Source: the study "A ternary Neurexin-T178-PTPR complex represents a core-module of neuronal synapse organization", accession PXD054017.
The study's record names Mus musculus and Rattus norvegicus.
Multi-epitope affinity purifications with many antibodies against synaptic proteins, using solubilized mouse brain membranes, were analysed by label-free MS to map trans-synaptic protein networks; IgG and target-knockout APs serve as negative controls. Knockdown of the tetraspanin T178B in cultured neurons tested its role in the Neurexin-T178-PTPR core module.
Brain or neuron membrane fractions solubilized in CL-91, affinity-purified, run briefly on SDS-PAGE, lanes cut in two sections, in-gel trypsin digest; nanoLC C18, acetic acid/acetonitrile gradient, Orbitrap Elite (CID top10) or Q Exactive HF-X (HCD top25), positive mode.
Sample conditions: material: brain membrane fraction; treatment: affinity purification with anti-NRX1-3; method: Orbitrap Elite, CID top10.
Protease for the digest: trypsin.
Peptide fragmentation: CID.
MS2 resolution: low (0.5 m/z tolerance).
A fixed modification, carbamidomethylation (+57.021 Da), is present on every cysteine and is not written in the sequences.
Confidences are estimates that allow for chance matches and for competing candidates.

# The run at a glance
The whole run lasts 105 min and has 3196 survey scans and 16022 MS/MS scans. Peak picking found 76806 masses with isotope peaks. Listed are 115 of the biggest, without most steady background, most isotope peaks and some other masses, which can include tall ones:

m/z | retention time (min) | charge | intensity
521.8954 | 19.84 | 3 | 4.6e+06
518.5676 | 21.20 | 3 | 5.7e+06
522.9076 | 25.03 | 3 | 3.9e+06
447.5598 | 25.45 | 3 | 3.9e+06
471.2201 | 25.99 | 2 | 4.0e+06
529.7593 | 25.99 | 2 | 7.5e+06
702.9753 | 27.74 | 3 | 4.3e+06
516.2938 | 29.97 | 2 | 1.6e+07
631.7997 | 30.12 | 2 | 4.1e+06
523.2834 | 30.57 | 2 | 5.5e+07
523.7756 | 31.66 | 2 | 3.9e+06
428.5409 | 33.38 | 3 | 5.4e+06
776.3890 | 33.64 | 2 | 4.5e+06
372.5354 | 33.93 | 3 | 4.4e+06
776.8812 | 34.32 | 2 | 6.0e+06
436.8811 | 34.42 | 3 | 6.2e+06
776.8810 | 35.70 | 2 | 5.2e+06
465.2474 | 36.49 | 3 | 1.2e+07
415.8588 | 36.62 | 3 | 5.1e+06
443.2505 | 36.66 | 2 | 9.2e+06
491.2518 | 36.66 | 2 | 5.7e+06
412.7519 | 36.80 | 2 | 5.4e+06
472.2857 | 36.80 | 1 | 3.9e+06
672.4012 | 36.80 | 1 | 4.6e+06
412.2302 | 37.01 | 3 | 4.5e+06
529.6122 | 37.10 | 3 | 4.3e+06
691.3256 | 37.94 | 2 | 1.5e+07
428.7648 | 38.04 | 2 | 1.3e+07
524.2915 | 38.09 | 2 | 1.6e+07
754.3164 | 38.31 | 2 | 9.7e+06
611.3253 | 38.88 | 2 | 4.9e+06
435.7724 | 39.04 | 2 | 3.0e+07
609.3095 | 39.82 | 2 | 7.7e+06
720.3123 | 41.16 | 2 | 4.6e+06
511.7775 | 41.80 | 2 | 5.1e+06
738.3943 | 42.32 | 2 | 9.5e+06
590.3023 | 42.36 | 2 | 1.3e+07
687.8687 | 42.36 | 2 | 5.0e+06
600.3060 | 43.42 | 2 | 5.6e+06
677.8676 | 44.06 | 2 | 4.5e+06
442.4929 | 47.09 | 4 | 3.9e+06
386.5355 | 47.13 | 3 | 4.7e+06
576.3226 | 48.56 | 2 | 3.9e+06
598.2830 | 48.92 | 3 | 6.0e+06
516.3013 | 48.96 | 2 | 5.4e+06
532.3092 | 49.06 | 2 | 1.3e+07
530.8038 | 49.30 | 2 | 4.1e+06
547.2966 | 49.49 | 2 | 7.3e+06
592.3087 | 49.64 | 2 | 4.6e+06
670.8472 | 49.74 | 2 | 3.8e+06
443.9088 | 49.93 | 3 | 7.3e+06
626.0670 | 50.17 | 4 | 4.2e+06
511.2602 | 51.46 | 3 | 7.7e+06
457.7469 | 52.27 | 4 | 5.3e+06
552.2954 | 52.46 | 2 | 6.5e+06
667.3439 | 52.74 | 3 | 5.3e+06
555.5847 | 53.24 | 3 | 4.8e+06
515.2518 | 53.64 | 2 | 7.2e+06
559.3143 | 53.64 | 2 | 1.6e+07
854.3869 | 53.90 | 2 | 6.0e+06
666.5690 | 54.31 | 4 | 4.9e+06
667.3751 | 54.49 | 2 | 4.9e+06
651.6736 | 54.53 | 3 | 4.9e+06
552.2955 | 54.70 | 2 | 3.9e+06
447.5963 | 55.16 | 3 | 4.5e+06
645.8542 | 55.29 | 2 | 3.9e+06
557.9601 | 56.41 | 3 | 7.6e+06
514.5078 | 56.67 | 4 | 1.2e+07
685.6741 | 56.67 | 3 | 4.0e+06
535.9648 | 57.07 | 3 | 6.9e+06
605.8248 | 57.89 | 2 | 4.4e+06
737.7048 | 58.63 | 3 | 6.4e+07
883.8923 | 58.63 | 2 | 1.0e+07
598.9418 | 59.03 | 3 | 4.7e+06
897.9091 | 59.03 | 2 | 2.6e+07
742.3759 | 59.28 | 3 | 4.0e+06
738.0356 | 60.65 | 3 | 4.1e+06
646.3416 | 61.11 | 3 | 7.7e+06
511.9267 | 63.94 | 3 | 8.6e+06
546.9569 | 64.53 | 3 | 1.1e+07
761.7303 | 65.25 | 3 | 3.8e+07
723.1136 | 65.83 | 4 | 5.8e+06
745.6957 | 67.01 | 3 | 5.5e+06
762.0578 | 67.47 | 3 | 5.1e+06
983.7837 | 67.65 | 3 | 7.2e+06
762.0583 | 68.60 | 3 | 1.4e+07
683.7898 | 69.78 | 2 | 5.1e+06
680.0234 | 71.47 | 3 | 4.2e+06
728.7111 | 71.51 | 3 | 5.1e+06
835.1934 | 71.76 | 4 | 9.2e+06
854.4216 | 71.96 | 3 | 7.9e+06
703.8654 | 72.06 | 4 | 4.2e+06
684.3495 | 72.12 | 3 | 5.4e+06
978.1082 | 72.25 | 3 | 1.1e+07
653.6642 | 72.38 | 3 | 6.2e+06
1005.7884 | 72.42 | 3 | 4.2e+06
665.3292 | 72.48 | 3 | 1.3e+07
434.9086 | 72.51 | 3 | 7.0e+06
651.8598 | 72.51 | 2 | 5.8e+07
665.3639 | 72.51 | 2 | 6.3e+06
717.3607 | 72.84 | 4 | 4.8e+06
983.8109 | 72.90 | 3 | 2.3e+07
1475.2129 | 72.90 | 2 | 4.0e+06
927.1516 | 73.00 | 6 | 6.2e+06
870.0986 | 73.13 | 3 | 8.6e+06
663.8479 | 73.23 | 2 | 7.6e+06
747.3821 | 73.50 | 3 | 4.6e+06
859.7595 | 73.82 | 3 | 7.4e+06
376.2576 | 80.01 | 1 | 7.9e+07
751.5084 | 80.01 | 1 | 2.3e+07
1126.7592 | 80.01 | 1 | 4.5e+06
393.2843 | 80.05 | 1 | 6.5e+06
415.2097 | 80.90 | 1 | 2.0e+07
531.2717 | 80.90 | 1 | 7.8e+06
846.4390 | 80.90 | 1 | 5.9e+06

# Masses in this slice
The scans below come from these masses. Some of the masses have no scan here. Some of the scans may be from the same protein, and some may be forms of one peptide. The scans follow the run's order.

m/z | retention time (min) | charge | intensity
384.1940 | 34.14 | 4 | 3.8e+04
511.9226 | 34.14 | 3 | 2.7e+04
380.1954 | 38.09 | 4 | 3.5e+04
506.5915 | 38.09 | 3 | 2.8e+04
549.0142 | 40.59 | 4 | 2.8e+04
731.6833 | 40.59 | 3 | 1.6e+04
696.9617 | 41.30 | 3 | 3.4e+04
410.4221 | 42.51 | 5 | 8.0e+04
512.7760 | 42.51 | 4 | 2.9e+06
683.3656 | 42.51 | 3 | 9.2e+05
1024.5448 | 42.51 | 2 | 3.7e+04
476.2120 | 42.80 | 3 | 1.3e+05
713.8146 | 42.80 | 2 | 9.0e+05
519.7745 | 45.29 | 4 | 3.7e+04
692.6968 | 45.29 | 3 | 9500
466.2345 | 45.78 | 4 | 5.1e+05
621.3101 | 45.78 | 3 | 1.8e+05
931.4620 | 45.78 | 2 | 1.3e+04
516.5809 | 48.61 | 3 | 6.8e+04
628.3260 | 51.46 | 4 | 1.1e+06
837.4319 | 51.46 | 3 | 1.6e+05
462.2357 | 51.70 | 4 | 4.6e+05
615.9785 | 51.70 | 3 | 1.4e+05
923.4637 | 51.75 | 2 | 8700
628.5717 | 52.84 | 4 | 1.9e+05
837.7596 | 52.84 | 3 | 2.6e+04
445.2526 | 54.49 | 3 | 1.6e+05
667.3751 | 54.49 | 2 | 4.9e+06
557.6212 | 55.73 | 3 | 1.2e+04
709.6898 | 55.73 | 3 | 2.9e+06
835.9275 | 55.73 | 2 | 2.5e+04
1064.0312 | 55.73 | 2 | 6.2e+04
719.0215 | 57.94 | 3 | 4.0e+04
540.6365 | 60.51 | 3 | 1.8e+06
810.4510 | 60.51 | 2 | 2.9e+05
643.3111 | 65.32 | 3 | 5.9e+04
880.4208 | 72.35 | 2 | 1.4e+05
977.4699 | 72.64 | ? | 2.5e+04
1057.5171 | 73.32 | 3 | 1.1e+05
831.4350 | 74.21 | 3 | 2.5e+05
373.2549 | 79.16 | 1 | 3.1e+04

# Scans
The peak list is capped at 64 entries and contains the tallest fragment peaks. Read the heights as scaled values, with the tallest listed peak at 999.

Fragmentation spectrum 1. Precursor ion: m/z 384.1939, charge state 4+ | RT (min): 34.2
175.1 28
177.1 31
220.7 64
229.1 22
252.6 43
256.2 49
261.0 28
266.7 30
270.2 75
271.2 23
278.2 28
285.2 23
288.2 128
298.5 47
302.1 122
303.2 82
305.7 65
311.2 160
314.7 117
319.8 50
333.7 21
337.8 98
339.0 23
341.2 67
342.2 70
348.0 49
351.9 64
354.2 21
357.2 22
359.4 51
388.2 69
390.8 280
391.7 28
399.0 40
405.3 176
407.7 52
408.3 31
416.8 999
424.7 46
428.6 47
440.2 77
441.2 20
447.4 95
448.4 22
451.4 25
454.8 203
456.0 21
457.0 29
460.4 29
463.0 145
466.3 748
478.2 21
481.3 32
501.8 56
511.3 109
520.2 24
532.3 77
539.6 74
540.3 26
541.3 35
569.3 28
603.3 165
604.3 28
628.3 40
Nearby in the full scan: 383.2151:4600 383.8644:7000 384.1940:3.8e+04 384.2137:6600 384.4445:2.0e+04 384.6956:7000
Matches:
- M[Oxidation]DRLAVGFSTHQR (prob. 0.99)
Source protein: Neurexin-2 (Nrxn2, E9Q7X7)
Fragment ions:
175.1	y1
302.1	b5^2
311.2	y8^3
314.7	y5^2
416.8	y7^2
440.2	y3
441.2	y3+i
463.0	y12^3
466.3	y8^2
532.3	b4
541.3	y4
603.3	b5
604.3	b5+i
628.3	y5

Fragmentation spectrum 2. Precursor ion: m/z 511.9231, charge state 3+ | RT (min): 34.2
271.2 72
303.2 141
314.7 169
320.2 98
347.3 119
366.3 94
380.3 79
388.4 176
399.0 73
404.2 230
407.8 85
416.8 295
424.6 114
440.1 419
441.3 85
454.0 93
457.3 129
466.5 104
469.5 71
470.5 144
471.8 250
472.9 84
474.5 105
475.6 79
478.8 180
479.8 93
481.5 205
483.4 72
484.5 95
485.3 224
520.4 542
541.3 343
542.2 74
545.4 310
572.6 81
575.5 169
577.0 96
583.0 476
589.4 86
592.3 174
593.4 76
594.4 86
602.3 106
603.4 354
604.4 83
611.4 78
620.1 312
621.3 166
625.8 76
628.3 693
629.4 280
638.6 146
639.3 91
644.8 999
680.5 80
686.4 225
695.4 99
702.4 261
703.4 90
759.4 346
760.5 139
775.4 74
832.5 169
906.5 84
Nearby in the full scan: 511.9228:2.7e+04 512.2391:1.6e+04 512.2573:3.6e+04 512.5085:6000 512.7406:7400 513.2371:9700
The same neutral mass as scan 1, in a different charge state and at about the same time. The peaks in common include scan 1's b5, y3, y4, y5, y5^2, y7^2 and y8^2.
Matches:
- M[Oxidation]DRLAVGFSTHQR (prob. 0.99)
Source protein: Neurexin-2 (Nrxn2, E9Q7X7)
Fragment ions:
271.2	y4^2
303.2	y2
314.7	y5^2
380.3	b7^2
388.4	y6^2
416.8	y7^2
440.1	y3
441.3	y3+i
454.0	b8^2 or b12^3
466.5	y8^2
541.3	y4
542.2	y4+i
603.4	b5
604.4	b5+i
611.4	y5-NH3
628.3	y5
629.4	y5+i
680.5	b12^2
702.4	b6
703.4	b6+i
759.4	b7
760.5	b7+i
775.4	y6
832.5	y7
906.5	b8

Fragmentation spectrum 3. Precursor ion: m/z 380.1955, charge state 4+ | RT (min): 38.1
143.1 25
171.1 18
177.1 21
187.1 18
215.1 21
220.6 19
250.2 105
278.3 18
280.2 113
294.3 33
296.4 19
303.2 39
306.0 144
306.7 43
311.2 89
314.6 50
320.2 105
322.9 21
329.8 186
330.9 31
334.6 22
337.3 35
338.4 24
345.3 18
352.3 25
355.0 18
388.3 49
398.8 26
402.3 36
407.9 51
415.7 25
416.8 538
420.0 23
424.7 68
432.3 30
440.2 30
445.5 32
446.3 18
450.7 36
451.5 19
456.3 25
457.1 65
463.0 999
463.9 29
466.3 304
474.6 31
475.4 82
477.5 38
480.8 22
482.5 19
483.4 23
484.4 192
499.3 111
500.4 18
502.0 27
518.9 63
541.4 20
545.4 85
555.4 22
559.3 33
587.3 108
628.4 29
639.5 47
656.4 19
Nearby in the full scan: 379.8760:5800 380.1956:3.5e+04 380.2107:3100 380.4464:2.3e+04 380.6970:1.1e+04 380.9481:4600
Against scan 1, this peptide measures about 15.99 Da lighter. The peaks in common include that scan's y3, y4, y5, y7^2, y8^2, y8^3 and y12^3. Moved by the same mass: scan 1's b5 to 587.3.
Matches:
- MDRLAVGFSTHQR (prob. 0.99)
Source protein: Neurexin-2 (Nrxn2, E9Q7X7)
Fragment ions:
303.2	y2
311.2	y8^3
416.8	y7^2
440.2	y3
463.0	y12^3
466.3	y8^2
499.3	b4-NH3
500.4	b4-NH3+i
541.4	y4
587.3	b5
628.4	y5

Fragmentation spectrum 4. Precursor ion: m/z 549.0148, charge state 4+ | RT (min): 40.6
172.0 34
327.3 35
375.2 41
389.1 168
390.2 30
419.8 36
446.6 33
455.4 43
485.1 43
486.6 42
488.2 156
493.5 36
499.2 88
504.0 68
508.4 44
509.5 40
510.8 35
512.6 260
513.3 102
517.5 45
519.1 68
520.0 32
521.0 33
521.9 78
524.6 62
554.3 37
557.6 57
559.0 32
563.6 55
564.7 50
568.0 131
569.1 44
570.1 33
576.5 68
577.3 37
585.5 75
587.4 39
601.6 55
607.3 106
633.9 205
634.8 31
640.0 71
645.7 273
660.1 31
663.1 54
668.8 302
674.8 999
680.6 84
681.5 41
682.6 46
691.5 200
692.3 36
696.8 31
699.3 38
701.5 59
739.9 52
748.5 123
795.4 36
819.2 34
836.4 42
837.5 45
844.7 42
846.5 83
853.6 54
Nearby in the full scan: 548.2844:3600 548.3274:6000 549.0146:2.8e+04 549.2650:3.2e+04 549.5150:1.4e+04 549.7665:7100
Matches:
- GNSDKPVNDNQWHNVVVS[Formyl]R (prob. 0.85)
Source protein: Neurexin-2 (Nrxn2, E9Q7X7)
Fragment ions:
172.0	b2
389.1	y3
390.2	y3+i
488.2	y4
499.2	y12^3
568.0	y9-H2O^2
587.4	y5
607.3	y15^3
633.9	y10^2
645.7	y16^3
668.8	y17-H2O^3
674.8	y17^3
691.5	y11^2
701.5	y6
748.5	y12^2
846.5	y14^2

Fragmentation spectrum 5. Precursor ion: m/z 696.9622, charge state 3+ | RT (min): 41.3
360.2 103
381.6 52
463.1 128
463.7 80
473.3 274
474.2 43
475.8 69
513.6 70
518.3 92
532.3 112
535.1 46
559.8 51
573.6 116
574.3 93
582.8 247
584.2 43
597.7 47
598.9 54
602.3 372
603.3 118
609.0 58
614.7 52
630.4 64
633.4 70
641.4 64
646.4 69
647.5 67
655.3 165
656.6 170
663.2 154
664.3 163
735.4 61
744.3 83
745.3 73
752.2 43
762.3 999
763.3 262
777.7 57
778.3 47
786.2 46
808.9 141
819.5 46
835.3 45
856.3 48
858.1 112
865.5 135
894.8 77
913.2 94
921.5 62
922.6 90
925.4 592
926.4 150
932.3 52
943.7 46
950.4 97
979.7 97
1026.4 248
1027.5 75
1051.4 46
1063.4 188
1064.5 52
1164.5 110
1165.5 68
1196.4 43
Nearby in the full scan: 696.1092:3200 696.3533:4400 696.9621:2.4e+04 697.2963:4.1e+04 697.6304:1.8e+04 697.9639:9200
Matches:
- MDQCKDGDITYCELNAR (prob. 0.99)
Source protein: Neurexin-2 (Nrxn2, E9Q7X7)
Fragment ions:
360.2	y3
473.3	y4
474.2	y4+i
475.8	b8^2
532.3	b9^2
535.1	b4
573.6	b10-H2O^2
582.8	b10^2
584.2	y5-H2O
602.3	y5
603.3	y5+i
655.3	b11-H2O^2
656.6	y11^2
663.2	b5
664.3	b11^2
744.3	b12^2 or y6-H2O
762.3	y6
763.3	y6+i
778.3	b6
808.9	b13^2
835.3	b7
858.1	y14^2
865.5	b14^2
922.6	b15^2
925.4	y7
926.4	y7+i
932.3	b8-H2O
950.4	b8
979.7	y16^2
1026.4	y8
1027.5	y8+i
1063.4	b9
1064.5	b9+i
1164.5	b10
1165.5	b10+i

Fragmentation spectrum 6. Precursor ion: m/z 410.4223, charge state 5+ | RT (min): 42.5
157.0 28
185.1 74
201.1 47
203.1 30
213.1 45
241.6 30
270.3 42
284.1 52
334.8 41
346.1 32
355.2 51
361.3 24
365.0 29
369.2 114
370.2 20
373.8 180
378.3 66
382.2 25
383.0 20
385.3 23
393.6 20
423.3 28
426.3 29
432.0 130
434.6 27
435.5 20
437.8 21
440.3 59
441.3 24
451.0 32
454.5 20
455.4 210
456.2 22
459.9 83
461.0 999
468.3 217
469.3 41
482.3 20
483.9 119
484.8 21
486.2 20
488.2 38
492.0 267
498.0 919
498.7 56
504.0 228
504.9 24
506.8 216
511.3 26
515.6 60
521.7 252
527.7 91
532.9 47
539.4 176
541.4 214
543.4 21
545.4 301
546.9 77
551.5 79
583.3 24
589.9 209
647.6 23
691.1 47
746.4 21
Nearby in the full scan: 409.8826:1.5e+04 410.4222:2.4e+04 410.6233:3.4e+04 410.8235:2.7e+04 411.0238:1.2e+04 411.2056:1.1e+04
Matches:
- VLALAAESDPNVRTEGHLR (prob. 0.99)
Source protein: Neurexin-2 (Nrxn2, E9Q7X7)
Fragment ions:
284.1	b3
432.0	y11^3
461.0	y12^3
468.3	b5
469.3	b5+i
482.3	y4
504.0	y13^3
527.7	y14^3
539.4	b6
541.4	y9^2 or b11^2
545.4	y15-H2O^3
589.9	y10^2

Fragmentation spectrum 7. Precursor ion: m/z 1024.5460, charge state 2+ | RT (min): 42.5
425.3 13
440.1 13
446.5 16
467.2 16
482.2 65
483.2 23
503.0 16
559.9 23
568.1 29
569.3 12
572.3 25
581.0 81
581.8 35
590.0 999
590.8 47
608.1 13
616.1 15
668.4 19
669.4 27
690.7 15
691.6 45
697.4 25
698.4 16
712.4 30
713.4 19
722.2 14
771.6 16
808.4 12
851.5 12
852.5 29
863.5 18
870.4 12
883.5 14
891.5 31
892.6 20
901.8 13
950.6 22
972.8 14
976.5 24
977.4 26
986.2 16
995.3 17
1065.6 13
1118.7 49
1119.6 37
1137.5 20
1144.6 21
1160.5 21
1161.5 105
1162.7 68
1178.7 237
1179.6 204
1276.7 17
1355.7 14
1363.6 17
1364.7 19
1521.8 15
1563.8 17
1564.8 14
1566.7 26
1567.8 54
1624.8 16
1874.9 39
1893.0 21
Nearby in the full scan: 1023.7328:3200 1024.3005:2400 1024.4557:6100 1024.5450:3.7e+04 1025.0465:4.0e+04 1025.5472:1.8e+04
Matches:
- VLALAAESDPNVRTEGHLR (prob. 0.90)
Source protein: Neurexin-2 (Nrxn2, E9Q7X7)
Fragment ions:
425.3	y3
482.2	y4
483.2	y4+i
581.0	y10-H2O^2
590.0	y10^2
712.4	y6
852.5	b9-H2O
1160.5	y10-H2O
1161.5	y10-NH3
1178.7	y10
1179.6	y10+i
1566.7	b15

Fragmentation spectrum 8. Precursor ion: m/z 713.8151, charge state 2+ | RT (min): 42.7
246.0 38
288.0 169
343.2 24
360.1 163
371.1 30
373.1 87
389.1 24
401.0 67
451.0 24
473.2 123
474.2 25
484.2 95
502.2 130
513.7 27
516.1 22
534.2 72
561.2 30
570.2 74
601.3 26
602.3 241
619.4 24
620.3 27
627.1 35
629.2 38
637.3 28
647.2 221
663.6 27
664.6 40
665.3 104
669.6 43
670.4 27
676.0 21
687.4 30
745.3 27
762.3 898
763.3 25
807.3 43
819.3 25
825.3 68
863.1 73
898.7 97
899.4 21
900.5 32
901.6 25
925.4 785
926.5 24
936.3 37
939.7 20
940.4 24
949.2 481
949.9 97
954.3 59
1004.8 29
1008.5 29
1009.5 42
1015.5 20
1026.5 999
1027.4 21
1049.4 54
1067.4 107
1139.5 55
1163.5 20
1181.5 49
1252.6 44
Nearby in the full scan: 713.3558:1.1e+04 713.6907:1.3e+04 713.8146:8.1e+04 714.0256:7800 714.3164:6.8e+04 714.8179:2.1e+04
Compared with scan 5, the neutral mass is about 662.25 Da lighter. The peaks in common include scan 5's y3, y4, y5, y6, y7 and y8. Shifted by that mass: scan 5's b8 to 288.0 (b3 here), b9 to 401.0 (b4 here), b10 to 502.2 (b5 here).
Matches:
- DGDITYCELNAR (prob. 0.99)
Source protein: Neurexin-2 (Nrxn2, E9Q7X7)
Fragment ions:
246.0	y2
288.0	b3
343.2	y3-NH3
360.1	y3
373.1	a4
401.0	b4
473.2	y4
484.2	b5-H2O
502.2	b5
513.7	y8^2
570.2	y9^2
602.3	y5
647.2	b6-H2O
665.3	b6
745.3	y6-NH3
762.3	y6
763.3	y6+i
807.3	b7-H2O
825.3	b7
925.4	y7
926.5	y7+i
936.3	b8-H2O
954.3	b8
1026.5	y8
1027.4	y8+i
1049.4	b9-H2O
1067.4	b9
1139.5	y9
1163.5	b10-H2O
1181.5	b10
1252.6	b11

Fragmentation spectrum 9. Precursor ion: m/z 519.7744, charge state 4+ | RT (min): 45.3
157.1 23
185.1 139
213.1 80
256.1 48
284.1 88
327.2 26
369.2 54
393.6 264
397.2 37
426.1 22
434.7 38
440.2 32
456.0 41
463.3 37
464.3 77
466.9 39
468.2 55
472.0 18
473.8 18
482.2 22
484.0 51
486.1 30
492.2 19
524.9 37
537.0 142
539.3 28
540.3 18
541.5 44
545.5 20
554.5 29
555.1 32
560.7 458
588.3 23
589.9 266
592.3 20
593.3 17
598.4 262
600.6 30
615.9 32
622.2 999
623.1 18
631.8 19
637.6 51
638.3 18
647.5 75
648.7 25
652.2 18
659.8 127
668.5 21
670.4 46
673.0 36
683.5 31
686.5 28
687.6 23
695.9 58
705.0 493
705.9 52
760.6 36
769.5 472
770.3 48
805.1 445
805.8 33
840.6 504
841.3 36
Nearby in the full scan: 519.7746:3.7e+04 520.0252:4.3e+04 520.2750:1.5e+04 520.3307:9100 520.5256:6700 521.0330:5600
Against scan 6, this peptide measures about 27.99 Da heavier. The peaks in common include scan 6's b3, b5, b6, y4 and y10^2. Moved by the same mass, divided by the ion's charge: that scan's y14^3 to 537.0.
Matches:
- VLALAAES[Formyl]DPNVRTEGHLR (prob. 0.90)
Source protein: Neurexin-2 (Nrxn2, E9Q7X7)
Fragment ions:
185.1	a2
256.1	a3
284.1	b3
393.6	y10^3
397.2	b4
468.2	b5
482.2	y4
537.0	y14^3
539.3	b6
560.7	y15^3
589.9	y10^2
598.4	y16^3
622.2	y17^3
647.5	y11^2
659.8	y18^3
668.5	b7
705.0	y12^2
769.5	y13^2
805.1	y14^2
840.6	y15^2

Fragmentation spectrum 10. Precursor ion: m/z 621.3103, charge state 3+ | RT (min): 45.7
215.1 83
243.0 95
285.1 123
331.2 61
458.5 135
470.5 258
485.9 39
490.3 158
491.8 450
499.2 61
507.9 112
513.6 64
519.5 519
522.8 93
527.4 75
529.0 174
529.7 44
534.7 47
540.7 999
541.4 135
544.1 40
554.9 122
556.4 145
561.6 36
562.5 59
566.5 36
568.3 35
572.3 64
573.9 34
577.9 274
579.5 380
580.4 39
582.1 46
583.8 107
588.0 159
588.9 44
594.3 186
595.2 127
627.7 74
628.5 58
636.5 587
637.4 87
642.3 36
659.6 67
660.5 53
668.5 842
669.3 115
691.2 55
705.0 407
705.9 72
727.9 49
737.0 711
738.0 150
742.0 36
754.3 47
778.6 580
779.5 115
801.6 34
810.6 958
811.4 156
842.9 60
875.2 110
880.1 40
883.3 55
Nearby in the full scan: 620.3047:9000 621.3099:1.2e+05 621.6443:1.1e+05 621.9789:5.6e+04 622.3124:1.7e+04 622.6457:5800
Matches:
- LEFHNIETGIM[Oxidation]TERR (prob. 0.99)
Source protein: Neurexin-2 (Nrxn2, E9Q7X7)
Fragment ions:
215.1	a2
243.0	b2
331.2	y2
490.3	y8^2
491.8	y12^3
527.4	b4
540.7	y13^3
554.9	y9^2
577.9	b10^2
583.8	y14^3
668.5	y11^2
737.0	y12^2
754.3	b6
810.6	y13^2
875.2	y14^2
883.3	b7

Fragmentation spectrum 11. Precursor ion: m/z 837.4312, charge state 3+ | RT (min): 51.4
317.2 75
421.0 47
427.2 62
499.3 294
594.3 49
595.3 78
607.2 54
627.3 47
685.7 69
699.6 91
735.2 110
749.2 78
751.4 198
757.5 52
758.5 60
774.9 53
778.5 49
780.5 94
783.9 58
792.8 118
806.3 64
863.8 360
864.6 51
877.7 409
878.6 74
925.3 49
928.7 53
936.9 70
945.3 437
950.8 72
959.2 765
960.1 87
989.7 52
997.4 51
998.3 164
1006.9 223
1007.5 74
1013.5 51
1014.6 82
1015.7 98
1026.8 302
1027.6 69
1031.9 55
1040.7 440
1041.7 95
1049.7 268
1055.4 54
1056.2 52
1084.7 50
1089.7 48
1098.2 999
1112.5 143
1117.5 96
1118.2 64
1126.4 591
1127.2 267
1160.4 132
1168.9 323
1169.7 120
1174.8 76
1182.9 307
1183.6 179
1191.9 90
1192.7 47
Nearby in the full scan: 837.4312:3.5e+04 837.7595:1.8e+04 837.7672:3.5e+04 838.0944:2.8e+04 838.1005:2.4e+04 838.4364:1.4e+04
Matches:
- IGGRDQGRPFQGQVSGLYYNGLK (prob. 0.99)
Source protein: Neurexin-2 (Nrxn2, E9Q7X7)
Fragment ions:
317.2	y3
499.3	b5
594.3	y5
627.3	b6
699.6	b13^2
751.4	b21^3
757.5	y6
792.8	b15^2
877.7	b17^2
959.2	b18^2
1006.9	y18^2
1014.6	y9
1040.7	b19^2
1084.7	b10
1117.5	b21-H2O^2 or b21-NH3^2
1126.4	b21^2
1182.9	b22^2

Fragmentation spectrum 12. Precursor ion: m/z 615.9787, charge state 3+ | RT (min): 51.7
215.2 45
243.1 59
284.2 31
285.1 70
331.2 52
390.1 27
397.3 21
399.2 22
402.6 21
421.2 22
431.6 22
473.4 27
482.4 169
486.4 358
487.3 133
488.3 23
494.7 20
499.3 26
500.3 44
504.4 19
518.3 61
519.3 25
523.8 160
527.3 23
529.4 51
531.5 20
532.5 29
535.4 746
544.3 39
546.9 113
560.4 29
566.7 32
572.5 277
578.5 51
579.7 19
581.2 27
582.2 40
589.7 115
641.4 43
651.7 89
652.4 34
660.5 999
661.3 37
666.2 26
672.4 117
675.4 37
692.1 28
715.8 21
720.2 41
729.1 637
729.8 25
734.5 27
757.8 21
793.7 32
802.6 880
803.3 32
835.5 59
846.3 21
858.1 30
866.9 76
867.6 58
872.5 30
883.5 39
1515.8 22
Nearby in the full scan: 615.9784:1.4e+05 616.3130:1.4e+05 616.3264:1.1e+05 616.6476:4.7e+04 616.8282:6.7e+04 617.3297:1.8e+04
Against scan 10, this peptide measures about 15.99 Da lighter. The peaks in common include that scan's b2, b4, b7 and y2. Moved by the same mass, divided by the ion's charge: scan 10's y8^2 to 482.4, y9^2 to 546.9, y11^2 to 660.5, y12^2 to 729.1, y12^3 to 486.4.
Matches:
- LEFHNIETGIMTERR (prob. 0.99)
Source protein: Neurexin-2 (Nrxn2, E9Q7X7)
Fragment ions:
215.2	a2
243.1	b2
331.2	y2
390.1	b3
482.4	y8^2
486.4	y12^3
527.3	b4
535.4	y13^3
544.3	y4-NH3
546.9	y9^2
572.5	y14-H2O^3
641.4	b5
651.7	y11-H2O^2 or y11-NH3^2
660.5	y11^2
675.4	y5-NH3
729.1	y12^2
802.6	y13^2
866.9	y14^2
883.5	b7
1515.8	b13

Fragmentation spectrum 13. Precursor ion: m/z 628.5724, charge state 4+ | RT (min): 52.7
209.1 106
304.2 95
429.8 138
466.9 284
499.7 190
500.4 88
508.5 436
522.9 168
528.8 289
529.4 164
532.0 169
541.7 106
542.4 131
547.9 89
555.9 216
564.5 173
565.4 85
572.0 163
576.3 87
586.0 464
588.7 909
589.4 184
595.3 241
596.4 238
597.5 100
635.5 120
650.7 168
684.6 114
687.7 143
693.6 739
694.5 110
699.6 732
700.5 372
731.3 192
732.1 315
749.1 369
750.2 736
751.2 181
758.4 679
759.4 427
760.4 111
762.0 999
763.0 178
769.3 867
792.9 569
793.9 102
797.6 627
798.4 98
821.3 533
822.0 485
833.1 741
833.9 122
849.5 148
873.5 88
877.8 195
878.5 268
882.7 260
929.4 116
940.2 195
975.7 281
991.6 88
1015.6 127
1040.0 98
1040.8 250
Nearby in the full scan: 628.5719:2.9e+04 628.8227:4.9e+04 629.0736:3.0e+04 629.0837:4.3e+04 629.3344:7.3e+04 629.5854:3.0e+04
Against scan 11, the neutral mass is about 0.99 Da heavier. Shared peaks include that scan's b13^2, b17^2 and b19^2.
Matches:
- IGGRDQGRPFQGQVSGLYYN[Deamidated]GLK (prob. 0.85)
Source protein: Neurexin-2 (Nrxn2, E9Q7X7)
Fragment ions:
466.9	b13^3
508.5	y9^2
547.9	b16^3
595.3	y5
635.5	b12^2
650.7	y12^2
699.6	b13^2
749.1	b14^2
758.4	y6
759.4	y6+i
762.0	y20^3
821.3	b16^2
877.8	b17^2
1015.6	y9
1040.8	b19^2

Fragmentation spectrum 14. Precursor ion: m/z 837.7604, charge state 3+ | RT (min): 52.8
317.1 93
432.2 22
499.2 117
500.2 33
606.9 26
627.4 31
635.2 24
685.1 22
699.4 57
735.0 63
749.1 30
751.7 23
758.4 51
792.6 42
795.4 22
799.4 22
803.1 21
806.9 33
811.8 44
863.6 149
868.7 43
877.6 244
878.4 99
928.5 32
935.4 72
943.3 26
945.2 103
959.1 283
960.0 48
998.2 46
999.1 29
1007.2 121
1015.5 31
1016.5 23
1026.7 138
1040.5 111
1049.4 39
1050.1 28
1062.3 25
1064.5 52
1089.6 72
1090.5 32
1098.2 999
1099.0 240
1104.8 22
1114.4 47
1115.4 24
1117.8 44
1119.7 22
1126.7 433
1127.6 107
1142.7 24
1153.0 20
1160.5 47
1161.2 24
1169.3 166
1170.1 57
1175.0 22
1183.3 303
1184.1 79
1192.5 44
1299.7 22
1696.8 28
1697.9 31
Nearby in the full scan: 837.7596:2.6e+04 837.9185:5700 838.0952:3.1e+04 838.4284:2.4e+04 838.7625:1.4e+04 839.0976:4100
The same neutral mass as scan 13, at another charge and at about the same time. The peaks in common include that scan's b12^2, b13^2, b17^2, b19^2, y6 and y9.
Matches:
- IGGRDQGRPFQGQVSGLYYN[Deamidated]GLK (prob. 0.99)
Source protein: Neurexin-2 (Nrxn2, E9Q7X7)
Fragment ions:
317.1	y3
432.2	y4
499.2	b5
500.2	b5+i
606.9	b11^2
627.4	b6
635.2	b12^2
699.4	b13^2
758.4	y6
792.6	b15^2
877.6	b17^2
928.5	y8
959.1	b18^2
1007.2	y18^2
1015.5	y9
1016.5	y9+i
1040.5	b19^2
1064.5	y19^2
1098.2	b20^2
1114.4	y10
1115.4	y10+i
1126.7	b21^2
1142.7	y20^2
1183.3	b22^2
1299.7	y12

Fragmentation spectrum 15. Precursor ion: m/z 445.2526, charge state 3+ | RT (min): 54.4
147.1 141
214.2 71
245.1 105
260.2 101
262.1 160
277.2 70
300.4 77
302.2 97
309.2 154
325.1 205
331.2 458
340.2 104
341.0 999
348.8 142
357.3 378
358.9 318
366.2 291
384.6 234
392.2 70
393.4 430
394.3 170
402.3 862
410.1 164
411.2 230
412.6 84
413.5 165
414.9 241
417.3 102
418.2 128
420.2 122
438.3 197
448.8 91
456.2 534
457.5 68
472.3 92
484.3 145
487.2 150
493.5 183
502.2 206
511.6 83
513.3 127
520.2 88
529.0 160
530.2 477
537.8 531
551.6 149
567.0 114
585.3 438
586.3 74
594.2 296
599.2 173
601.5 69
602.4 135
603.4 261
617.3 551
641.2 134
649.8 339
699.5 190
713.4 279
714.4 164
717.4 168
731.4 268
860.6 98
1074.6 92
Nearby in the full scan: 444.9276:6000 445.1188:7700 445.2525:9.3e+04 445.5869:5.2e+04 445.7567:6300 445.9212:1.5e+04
Matches:
- QLTIFNSQAAIK (prob. 0.99)
Source protein: Neurexin-2 (Nrxn2, E9Q7X7)
Fragment ions:
147.1	y1
214.2	a2
260.2	y2
300.4	y6-H2O^2
309.2	y6^2
325.1	b3-H2O
331.2	y3
358.9	b6^2
366.2	y7^2
402.3	y4
456.2	b4
457.5	b8-H2O^2
493.5	b9-H2O^2
502.2	b9^2
513.3	y5-NH3
529.0	b10-H2O^2
530.2	y5
537.8	b10^2
585.3	b11-H2O^2 or b5-H2O
594.2	b11^2 or y11-H2O^2
603.4	b5 or y11^2
617.3	y6
717.4	b6
731.4	y7
1074.6	b10

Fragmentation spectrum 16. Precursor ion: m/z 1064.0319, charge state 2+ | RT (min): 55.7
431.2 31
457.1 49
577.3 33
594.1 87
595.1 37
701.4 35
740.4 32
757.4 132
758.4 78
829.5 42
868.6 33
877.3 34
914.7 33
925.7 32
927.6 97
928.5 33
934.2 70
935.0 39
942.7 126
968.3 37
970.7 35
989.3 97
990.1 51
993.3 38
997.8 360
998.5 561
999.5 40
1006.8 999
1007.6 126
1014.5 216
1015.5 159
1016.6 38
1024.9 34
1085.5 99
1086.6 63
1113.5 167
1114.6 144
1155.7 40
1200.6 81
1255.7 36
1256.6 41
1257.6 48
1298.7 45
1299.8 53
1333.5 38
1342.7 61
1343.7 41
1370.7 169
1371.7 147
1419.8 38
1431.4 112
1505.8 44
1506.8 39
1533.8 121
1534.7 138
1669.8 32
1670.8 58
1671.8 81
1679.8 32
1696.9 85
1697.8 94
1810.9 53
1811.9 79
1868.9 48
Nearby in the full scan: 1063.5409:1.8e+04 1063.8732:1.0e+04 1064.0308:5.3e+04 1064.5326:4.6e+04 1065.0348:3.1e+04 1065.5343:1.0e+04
Compared with scan 11, this peptide measures about 383.22 Da lighter. The peaks in common include scan 11's y5, y6 and y18^2. Shifted by that mass: scan 11's b10 to 701.4 (b6 here).
Matches:
- DQGRPFQGQVSGLYYNGLK (prob. 0.99)
Source protein: Neurexin-2 (Nrxn2, E9Q7X7)
Fragment ions:
431.2	y4
457.1	b4
577.3	y5-NH3
594.1	y5
595.1	y5+i
701.4	b6
740.4	y6-NH3
757.4	y6
758.4	y6+i
829.5	b7
927.6	y8
928.5	y8+i
942.7	y17^2
997.8	y18-H2O^2
1006.8	y18^2
1014.5	y9 or b9
1085.5	a10
1113.5	b10 or y10
1200.6	b11
1257.6	b12
1298.7	y12
1342.7	a13
1370.7	b13
1371.7	b13+i
1505.8	a14
1533.8	b14
1534.7	b14+i
1670.8	y15
1679.8	b15-NH3
1696.9	b15
1697.8	b15+i
1810.9	b16

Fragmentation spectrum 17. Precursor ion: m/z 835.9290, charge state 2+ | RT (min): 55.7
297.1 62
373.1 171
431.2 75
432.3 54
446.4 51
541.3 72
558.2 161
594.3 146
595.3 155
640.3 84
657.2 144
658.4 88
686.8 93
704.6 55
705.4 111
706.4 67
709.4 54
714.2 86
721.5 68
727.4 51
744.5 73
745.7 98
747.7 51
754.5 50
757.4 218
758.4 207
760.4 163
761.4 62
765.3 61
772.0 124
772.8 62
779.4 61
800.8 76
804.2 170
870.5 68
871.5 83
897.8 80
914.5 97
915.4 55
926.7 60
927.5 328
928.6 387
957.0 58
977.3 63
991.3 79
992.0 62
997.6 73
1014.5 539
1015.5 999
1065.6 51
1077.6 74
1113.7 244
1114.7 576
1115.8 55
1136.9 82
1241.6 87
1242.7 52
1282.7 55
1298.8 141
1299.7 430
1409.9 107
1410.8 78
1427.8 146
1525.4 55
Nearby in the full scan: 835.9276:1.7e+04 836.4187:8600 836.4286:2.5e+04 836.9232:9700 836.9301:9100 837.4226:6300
Against scan 16, this peptide measures about 456.21 Da lighter. Shared peaks include that scan's y4, y5, y6, y8 and y12. Shifted by that mass, divided by the ion's charge: that scan's b7 to 373.1 (b3 here), b13 to 914.5 (b9 here), b14 to 1077.6 (b10 here), y17^2 to 714.2 (y13^2 here).
Matches:
- PFQGQVSGLYYNGLK (prob. 0.99)
Source protein: Neurexin-2 (Nrxn2, E9Q7X7)
Fragment ions:
373.1	b3
431.2	y4
541.3	b5-NH3
558.2	b5
594.3	y5
640.3	b6-NH3
657.2	b6
714.2	y13^2
727.4	b7-NH3
757.4	y6
870.5	y7
914.5	b9
915.4	b9+i
927.5	y8
997.6	y9-NH3
1014.5	y9
1077.6	b10
1113.7	y10
1241.6	y11
1242.7	y11+i
1298.8	y12

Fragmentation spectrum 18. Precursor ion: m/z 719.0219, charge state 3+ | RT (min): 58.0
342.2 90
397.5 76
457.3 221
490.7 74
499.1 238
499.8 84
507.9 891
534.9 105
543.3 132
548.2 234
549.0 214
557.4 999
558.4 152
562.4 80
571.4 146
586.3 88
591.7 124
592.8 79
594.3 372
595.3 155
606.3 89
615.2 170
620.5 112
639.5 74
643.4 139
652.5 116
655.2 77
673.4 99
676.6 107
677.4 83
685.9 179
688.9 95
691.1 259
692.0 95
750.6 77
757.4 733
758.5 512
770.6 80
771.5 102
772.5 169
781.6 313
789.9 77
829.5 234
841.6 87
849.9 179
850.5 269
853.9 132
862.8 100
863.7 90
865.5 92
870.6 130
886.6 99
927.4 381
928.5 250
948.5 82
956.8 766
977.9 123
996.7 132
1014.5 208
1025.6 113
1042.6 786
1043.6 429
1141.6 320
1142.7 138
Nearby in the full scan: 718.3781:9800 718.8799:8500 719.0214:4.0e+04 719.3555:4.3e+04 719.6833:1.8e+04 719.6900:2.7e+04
Compared with scan 16, this peptide measures about 27.99 Da heavier. Recurring here: scan 16's b4, b7, y5, y6 and y8. Shifted by that mass, divided by the ion's charge: scan 16's y17^2 to 956.8.
Matches:
- DQGRPFQGQVS[Formyl]GLYYNGLK (prob. 0.90)
Source protein: Neurexin-2 (Nrxn2, E9Q7X7)
Fragment ions:
457.3	b4
507.9	b9^2
557.4	b10^2
562.4	y10-H2O^2
571.4	y10^2
594.3	y5
595.3	y5+i
643.4	b12^2
673.4	a6
757.4	y6
772.5	b14-H2O^2
781.6	b14^2
829.5	b7
849.9	y15^2
870.6	y7
927.4	y8
928.5	y8+i
948.5	b17^2
956.8	y17^2
1014.5	b9
1025.6	y9-NH3
1042.6	y9
1043.6	y9+i
1141.6	y10
1142.7	y10+i

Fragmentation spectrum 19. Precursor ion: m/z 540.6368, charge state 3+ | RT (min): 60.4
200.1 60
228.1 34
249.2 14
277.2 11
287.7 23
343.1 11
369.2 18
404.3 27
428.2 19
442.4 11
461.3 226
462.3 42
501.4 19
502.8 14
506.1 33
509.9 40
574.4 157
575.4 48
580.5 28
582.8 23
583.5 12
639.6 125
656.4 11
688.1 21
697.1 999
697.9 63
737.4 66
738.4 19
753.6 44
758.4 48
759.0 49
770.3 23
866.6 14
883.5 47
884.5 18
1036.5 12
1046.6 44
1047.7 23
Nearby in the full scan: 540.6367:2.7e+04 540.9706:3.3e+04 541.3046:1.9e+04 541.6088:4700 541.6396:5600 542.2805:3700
Matches:
- NLDLKGELYIGGLSK (prob. 0.99)
Source protein: Neurexin-2 (Nrxn2, E9Q7X7)
Fragment ions:
200.1	a2
228.1	b2
287.7	y6^2
404.3	y4
461.3	y5
462.3	y5+i
509.9	y10-H2O^2
574.4	y6
575.4	y6+i
580.5	b10^2
582.8	y11^2
639.6	y12^2
697.1	y13^2
753.6	y14^2
770.3	b7
883.5	b8
884.5	b8+i
1036.5	y10
1046.6	b9
1047.7	b9+i

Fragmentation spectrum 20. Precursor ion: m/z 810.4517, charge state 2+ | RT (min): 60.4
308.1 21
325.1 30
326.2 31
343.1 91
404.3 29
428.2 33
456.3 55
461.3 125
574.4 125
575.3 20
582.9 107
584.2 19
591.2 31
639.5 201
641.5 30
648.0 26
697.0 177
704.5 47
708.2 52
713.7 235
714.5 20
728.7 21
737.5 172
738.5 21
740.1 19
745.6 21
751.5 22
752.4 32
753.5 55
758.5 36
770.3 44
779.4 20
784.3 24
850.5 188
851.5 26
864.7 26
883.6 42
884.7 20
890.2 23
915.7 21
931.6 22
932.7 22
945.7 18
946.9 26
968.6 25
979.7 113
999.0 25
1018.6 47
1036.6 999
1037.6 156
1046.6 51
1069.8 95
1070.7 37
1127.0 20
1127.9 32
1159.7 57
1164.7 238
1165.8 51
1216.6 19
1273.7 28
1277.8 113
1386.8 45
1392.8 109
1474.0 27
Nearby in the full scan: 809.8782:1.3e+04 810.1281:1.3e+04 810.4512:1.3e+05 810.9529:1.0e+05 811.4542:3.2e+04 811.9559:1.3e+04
The same neutral mass as scan 19, at another charge and at about the same time. The peaks in common include scan 19's b9, y4, y5, y6, y10, y11^2, y12^2 and y13^2.
Matches:
- NLDLKGELYIGGLSK (prob. 0.99)
Source protein: Neurexin-2 (Nrxn2, E9Q7X7)
Fragment ions:
325.1	b3-H2O
326.2	b3-NH3
343.1	b3
404.3	y4
428.2	a4
456.3	b4
461.3	y5
574.4	y6
575.3	y6+i
582.9	y11^2
639.5	y12^2
641.5	b6
697.0	y13^2
737.5	y7
738.5	y7+i
752.4	b7-H2O
770.3	b7
850.5	y8
851.5	y8+i
883.6	b8
884.7	b8+i
979.7	y9
1036.6	y10
1037.6	y10+i
1046.6	b9
1159.7	b10
1164.7	y11
1165.8	y11+i
1216.6	b11
1273.7	b12
1277.8	y12
1386.8	b13
1392.8	y13
1474.0	b14

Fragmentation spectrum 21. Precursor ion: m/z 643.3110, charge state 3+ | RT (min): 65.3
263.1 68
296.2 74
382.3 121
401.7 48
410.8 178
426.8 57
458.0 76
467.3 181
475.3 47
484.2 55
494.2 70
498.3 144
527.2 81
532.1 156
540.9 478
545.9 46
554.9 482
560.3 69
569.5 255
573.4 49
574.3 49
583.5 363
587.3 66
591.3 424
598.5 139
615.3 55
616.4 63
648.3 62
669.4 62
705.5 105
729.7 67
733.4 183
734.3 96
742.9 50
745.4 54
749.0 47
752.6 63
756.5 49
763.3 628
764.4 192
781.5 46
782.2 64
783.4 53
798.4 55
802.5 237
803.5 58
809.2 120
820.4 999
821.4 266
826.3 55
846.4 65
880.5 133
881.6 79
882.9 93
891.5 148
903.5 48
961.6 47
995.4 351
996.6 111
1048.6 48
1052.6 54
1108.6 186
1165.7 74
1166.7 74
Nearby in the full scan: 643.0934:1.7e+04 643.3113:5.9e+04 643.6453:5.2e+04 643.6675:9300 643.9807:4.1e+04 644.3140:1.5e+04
Matches:
- GYIHYVFDLGN[Deamidated]GPSLM[Oxidation]K (prob. 0.98)
Source protein: Neurexin-2 (Nrxn2, E9Q7X7)
Fragment ions:
296.2	y5^2
382.3	y7^2
410.8	y8^2
467.3	y9^2
494.2	y4
498.3	b8^2
554.9	b9^2
573.4	y5-H2O
583.5	b10^2
591.3	y5
598.5	y11^2
616.4	b5-H2O
648.3	y6
669.4	b12^2
733.4	b6
734.3	b6+i
745.4	y7-H2O
763.3	y7
764.4	y7+i
820.4	y8
821.4	y8+i
880.5	b7
881.6	b7+i
882.9	b16-NH3^2 or b16-H2O^2
891.5	b16^2
995.4	b8
996.6	b8+i
1108.6	b9
1165.7	b10

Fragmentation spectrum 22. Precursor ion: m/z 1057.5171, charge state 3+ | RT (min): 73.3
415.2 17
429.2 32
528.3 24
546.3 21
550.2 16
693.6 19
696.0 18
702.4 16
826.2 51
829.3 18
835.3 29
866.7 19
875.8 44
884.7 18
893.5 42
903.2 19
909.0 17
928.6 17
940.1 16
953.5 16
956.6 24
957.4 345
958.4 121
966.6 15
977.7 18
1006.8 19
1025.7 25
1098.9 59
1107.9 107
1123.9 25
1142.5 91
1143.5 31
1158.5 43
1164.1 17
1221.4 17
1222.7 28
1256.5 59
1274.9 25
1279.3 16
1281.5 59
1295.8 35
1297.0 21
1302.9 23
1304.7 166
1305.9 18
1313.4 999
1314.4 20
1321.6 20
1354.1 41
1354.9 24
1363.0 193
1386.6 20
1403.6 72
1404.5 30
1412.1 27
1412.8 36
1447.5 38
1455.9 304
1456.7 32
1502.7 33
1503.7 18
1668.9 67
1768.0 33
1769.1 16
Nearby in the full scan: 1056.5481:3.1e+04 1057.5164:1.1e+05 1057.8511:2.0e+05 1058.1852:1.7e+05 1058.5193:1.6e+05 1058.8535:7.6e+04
Matches:
- FISVVPSNFIGHLSGLVFNGQPYM[Oxidation]DQCK (prob. 0.90)
Source protein: Neurexin-2 (Nrxn2, E9Q7X7)
Fragment ions:
429.2	b4-H2O
528.3	b5-H2O
546.3	b5
835.3	b16^2
957.4	y7
958.4	y7+i
1107.9	b21^2
1142.5	y9
1143.5	y9+i
1256.5	y10
1313.4	y23^2
1363.0	y24^2
1403.6	y11
1404.5	y11+i
1412.1	y25^2
1455.9	y26^2
1502.7	y12
1503.7	y12+i
1668.9	b16
1768.0	b17
1769.1	b17+i

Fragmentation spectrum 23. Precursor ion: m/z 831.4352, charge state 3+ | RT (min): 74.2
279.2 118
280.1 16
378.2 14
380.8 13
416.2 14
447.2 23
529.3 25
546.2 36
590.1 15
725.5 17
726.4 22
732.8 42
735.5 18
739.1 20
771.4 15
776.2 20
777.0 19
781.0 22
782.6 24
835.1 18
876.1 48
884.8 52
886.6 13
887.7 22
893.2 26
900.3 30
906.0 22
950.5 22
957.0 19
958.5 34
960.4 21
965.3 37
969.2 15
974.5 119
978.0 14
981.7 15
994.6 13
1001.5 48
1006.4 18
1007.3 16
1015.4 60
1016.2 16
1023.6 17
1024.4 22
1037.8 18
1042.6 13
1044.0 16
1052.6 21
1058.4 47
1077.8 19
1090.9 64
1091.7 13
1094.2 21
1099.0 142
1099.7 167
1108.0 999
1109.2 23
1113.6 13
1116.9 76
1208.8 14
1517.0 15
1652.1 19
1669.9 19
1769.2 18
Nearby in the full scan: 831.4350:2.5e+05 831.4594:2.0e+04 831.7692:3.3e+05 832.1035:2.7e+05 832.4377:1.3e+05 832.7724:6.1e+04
Against scan 22, the neutral mass is about 678.25 Da lighter. Recurring here: that scan's b5 and b21^2. Moved by the same mass, divided by the ion's charge: that scan's y7 to 279.2 (y2 here), y26^2 to 1116.9 (y21^2 here).
Matches:
- FISVVPSNFIGHLSGLVFNGQPY (prob. 0.90)
Source protein: Neurexin-2 (Nrxn2, E9Q7X7)
Fragment ions:
279.2	y2
546.2	b5
884.8	b17^2
958.5	b18^2
974.5	b9-NH3 or y18^2
1099.0	b21-NH3^2 or b21-H2O^2
1108.0	b21^2
1116.9	y21^2

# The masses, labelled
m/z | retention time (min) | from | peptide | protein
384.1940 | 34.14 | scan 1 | M[Oxidation]DRLAVGFSTHQR | Nrxn2
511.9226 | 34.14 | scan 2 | M[Oxidation]DRLAVGFSTHQR | Nrxn2
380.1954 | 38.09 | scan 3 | MDRLAVGFSTHQR | Nrxn2
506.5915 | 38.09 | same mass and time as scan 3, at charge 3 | MDRLAVGFSTHQR | Nrxn2
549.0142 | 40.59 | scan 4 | GNSDKPVNDNQWHNVVVS[Formyl]R | Nrxn2
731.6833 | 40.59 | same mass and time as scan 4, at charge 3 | GNSDKPVNDNQWHNVVVS[Formyl]R | Nrxn2
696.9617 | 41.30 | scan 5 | MDQCKDGDITYCELNAR | Nrxn2
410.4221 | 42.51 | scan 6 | VLALAAESDPNVRTEGHLR | Nrxn2
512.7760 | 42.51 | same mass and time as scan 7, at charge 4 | VLALAAESDPNVRTEGHLR | Nrxn2
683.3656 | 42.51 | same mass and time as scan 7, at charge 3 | VLALAAESDPNVRTEGHLR | Nrxn2
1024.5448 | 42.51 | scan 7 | VLALAAESDPNVRTEGHLR | Nrxn2
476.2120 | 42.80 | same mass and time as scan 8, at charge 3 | DGDITYCELNAR | Nrxn2
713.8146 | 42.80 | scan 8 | DGDITYCELNAR | Nrxn2
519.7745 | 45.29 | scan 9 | VLALAAES[Formyl]DPNVRTEGHLR | Nrxn2
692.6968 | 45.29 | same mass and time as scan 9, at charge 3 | VLALAAES[Formyl]DPNVRTEGHLR | Nrxn2
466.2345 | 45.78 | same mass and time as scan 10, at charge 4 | LEFHNIETGIM[Oxidation]TERR | Nrxn2
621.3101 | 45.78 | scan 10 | LEFHNIETGIM[Oxidation]TERR | Nrxn2
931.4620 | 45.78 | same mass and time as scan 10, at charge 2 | LEFHNIETGIM[Oxidation]TERR | Nrxn2
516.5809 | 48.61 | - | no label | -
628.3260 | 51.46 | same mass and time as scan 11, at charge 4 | IGGRDQGRPFQGQVSGLYYNGLK | Nrxn2
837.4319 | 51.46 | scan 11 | IGGRDQGRPFQGQVSGLYYNGLK | Nrxn2
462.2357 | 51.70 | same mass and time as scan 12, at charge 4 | LEFHNIETGIMTERR | Nrxn2
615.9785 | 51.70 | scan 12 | LEFHNIETGIMTERR | Nrxn2
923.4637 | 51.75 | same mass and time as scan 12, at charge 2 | LEFHNIETGIMTERR | Nrxn2
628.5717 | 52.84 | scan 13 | IGGRDQGRPFQGQVSGLYYN[Deamidated]GLK | Nrxn2
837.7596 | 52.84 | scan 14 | IGGRDQGRPFQGQVSGLYYN[Deamidated]GLK | Nrxn2
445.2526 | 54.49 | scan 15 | QLTIFNSQAAIK | Nrxn2
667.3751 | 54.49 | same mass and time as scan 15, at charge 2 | QLTIFNSQAAIK | Nrxn2
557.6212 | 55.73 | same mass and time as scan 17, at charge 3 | PFQGQVSGLYYNGLK | Nrxn2
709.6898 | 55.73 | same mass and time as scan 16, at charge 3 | DQGRPFQGQVSGLYYNGLK | Nrxn2
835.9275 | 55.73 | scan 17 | PFQGQVSGLYYNGLK | Nrxn2
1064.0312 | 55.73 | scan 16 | DQGRPFQGQVSGLYYNGLK | Nrxn2
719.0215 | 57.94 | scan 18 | DQGRPFQGQVS[Formyl]GLYYNGLK | Nrxn2
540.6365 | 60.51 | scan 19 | NLDLKGELYIGGLSK | Nrxn2
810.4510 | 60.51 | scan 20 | NLDLKGELYIGGLSK | Nrxn2
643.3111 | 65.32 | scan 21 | GYIHYVFDLGN[Deamidated]GPSLM[Oxidation]K | Nrxn2
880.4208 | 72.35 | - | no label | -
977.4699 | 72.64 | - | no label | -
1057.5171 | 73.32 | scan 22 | FISVVPSNFIGHLSGLVFNGQPYM[Oxidation]DQCK | Nrxn2
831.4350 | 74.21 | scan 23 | FISVVPSNFIGHLSGLVFNGQPY | Nrxn2
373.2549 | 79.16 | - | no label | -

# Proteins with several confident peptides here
- Scans 1, 2, 3, 4, 5, 6, 7, 8, 9, 10, 11, 12, 13, 14, 15, 16, 17, 18, 19, 20, 21, 22 and 23: 14 peptides of Neurexin-2 (Nrxn2, E9Q7X7). These scans cover residues 855-909, 973-1008, 1032-1046, 1162-1174 and 1285-1338 of its 1710 residues.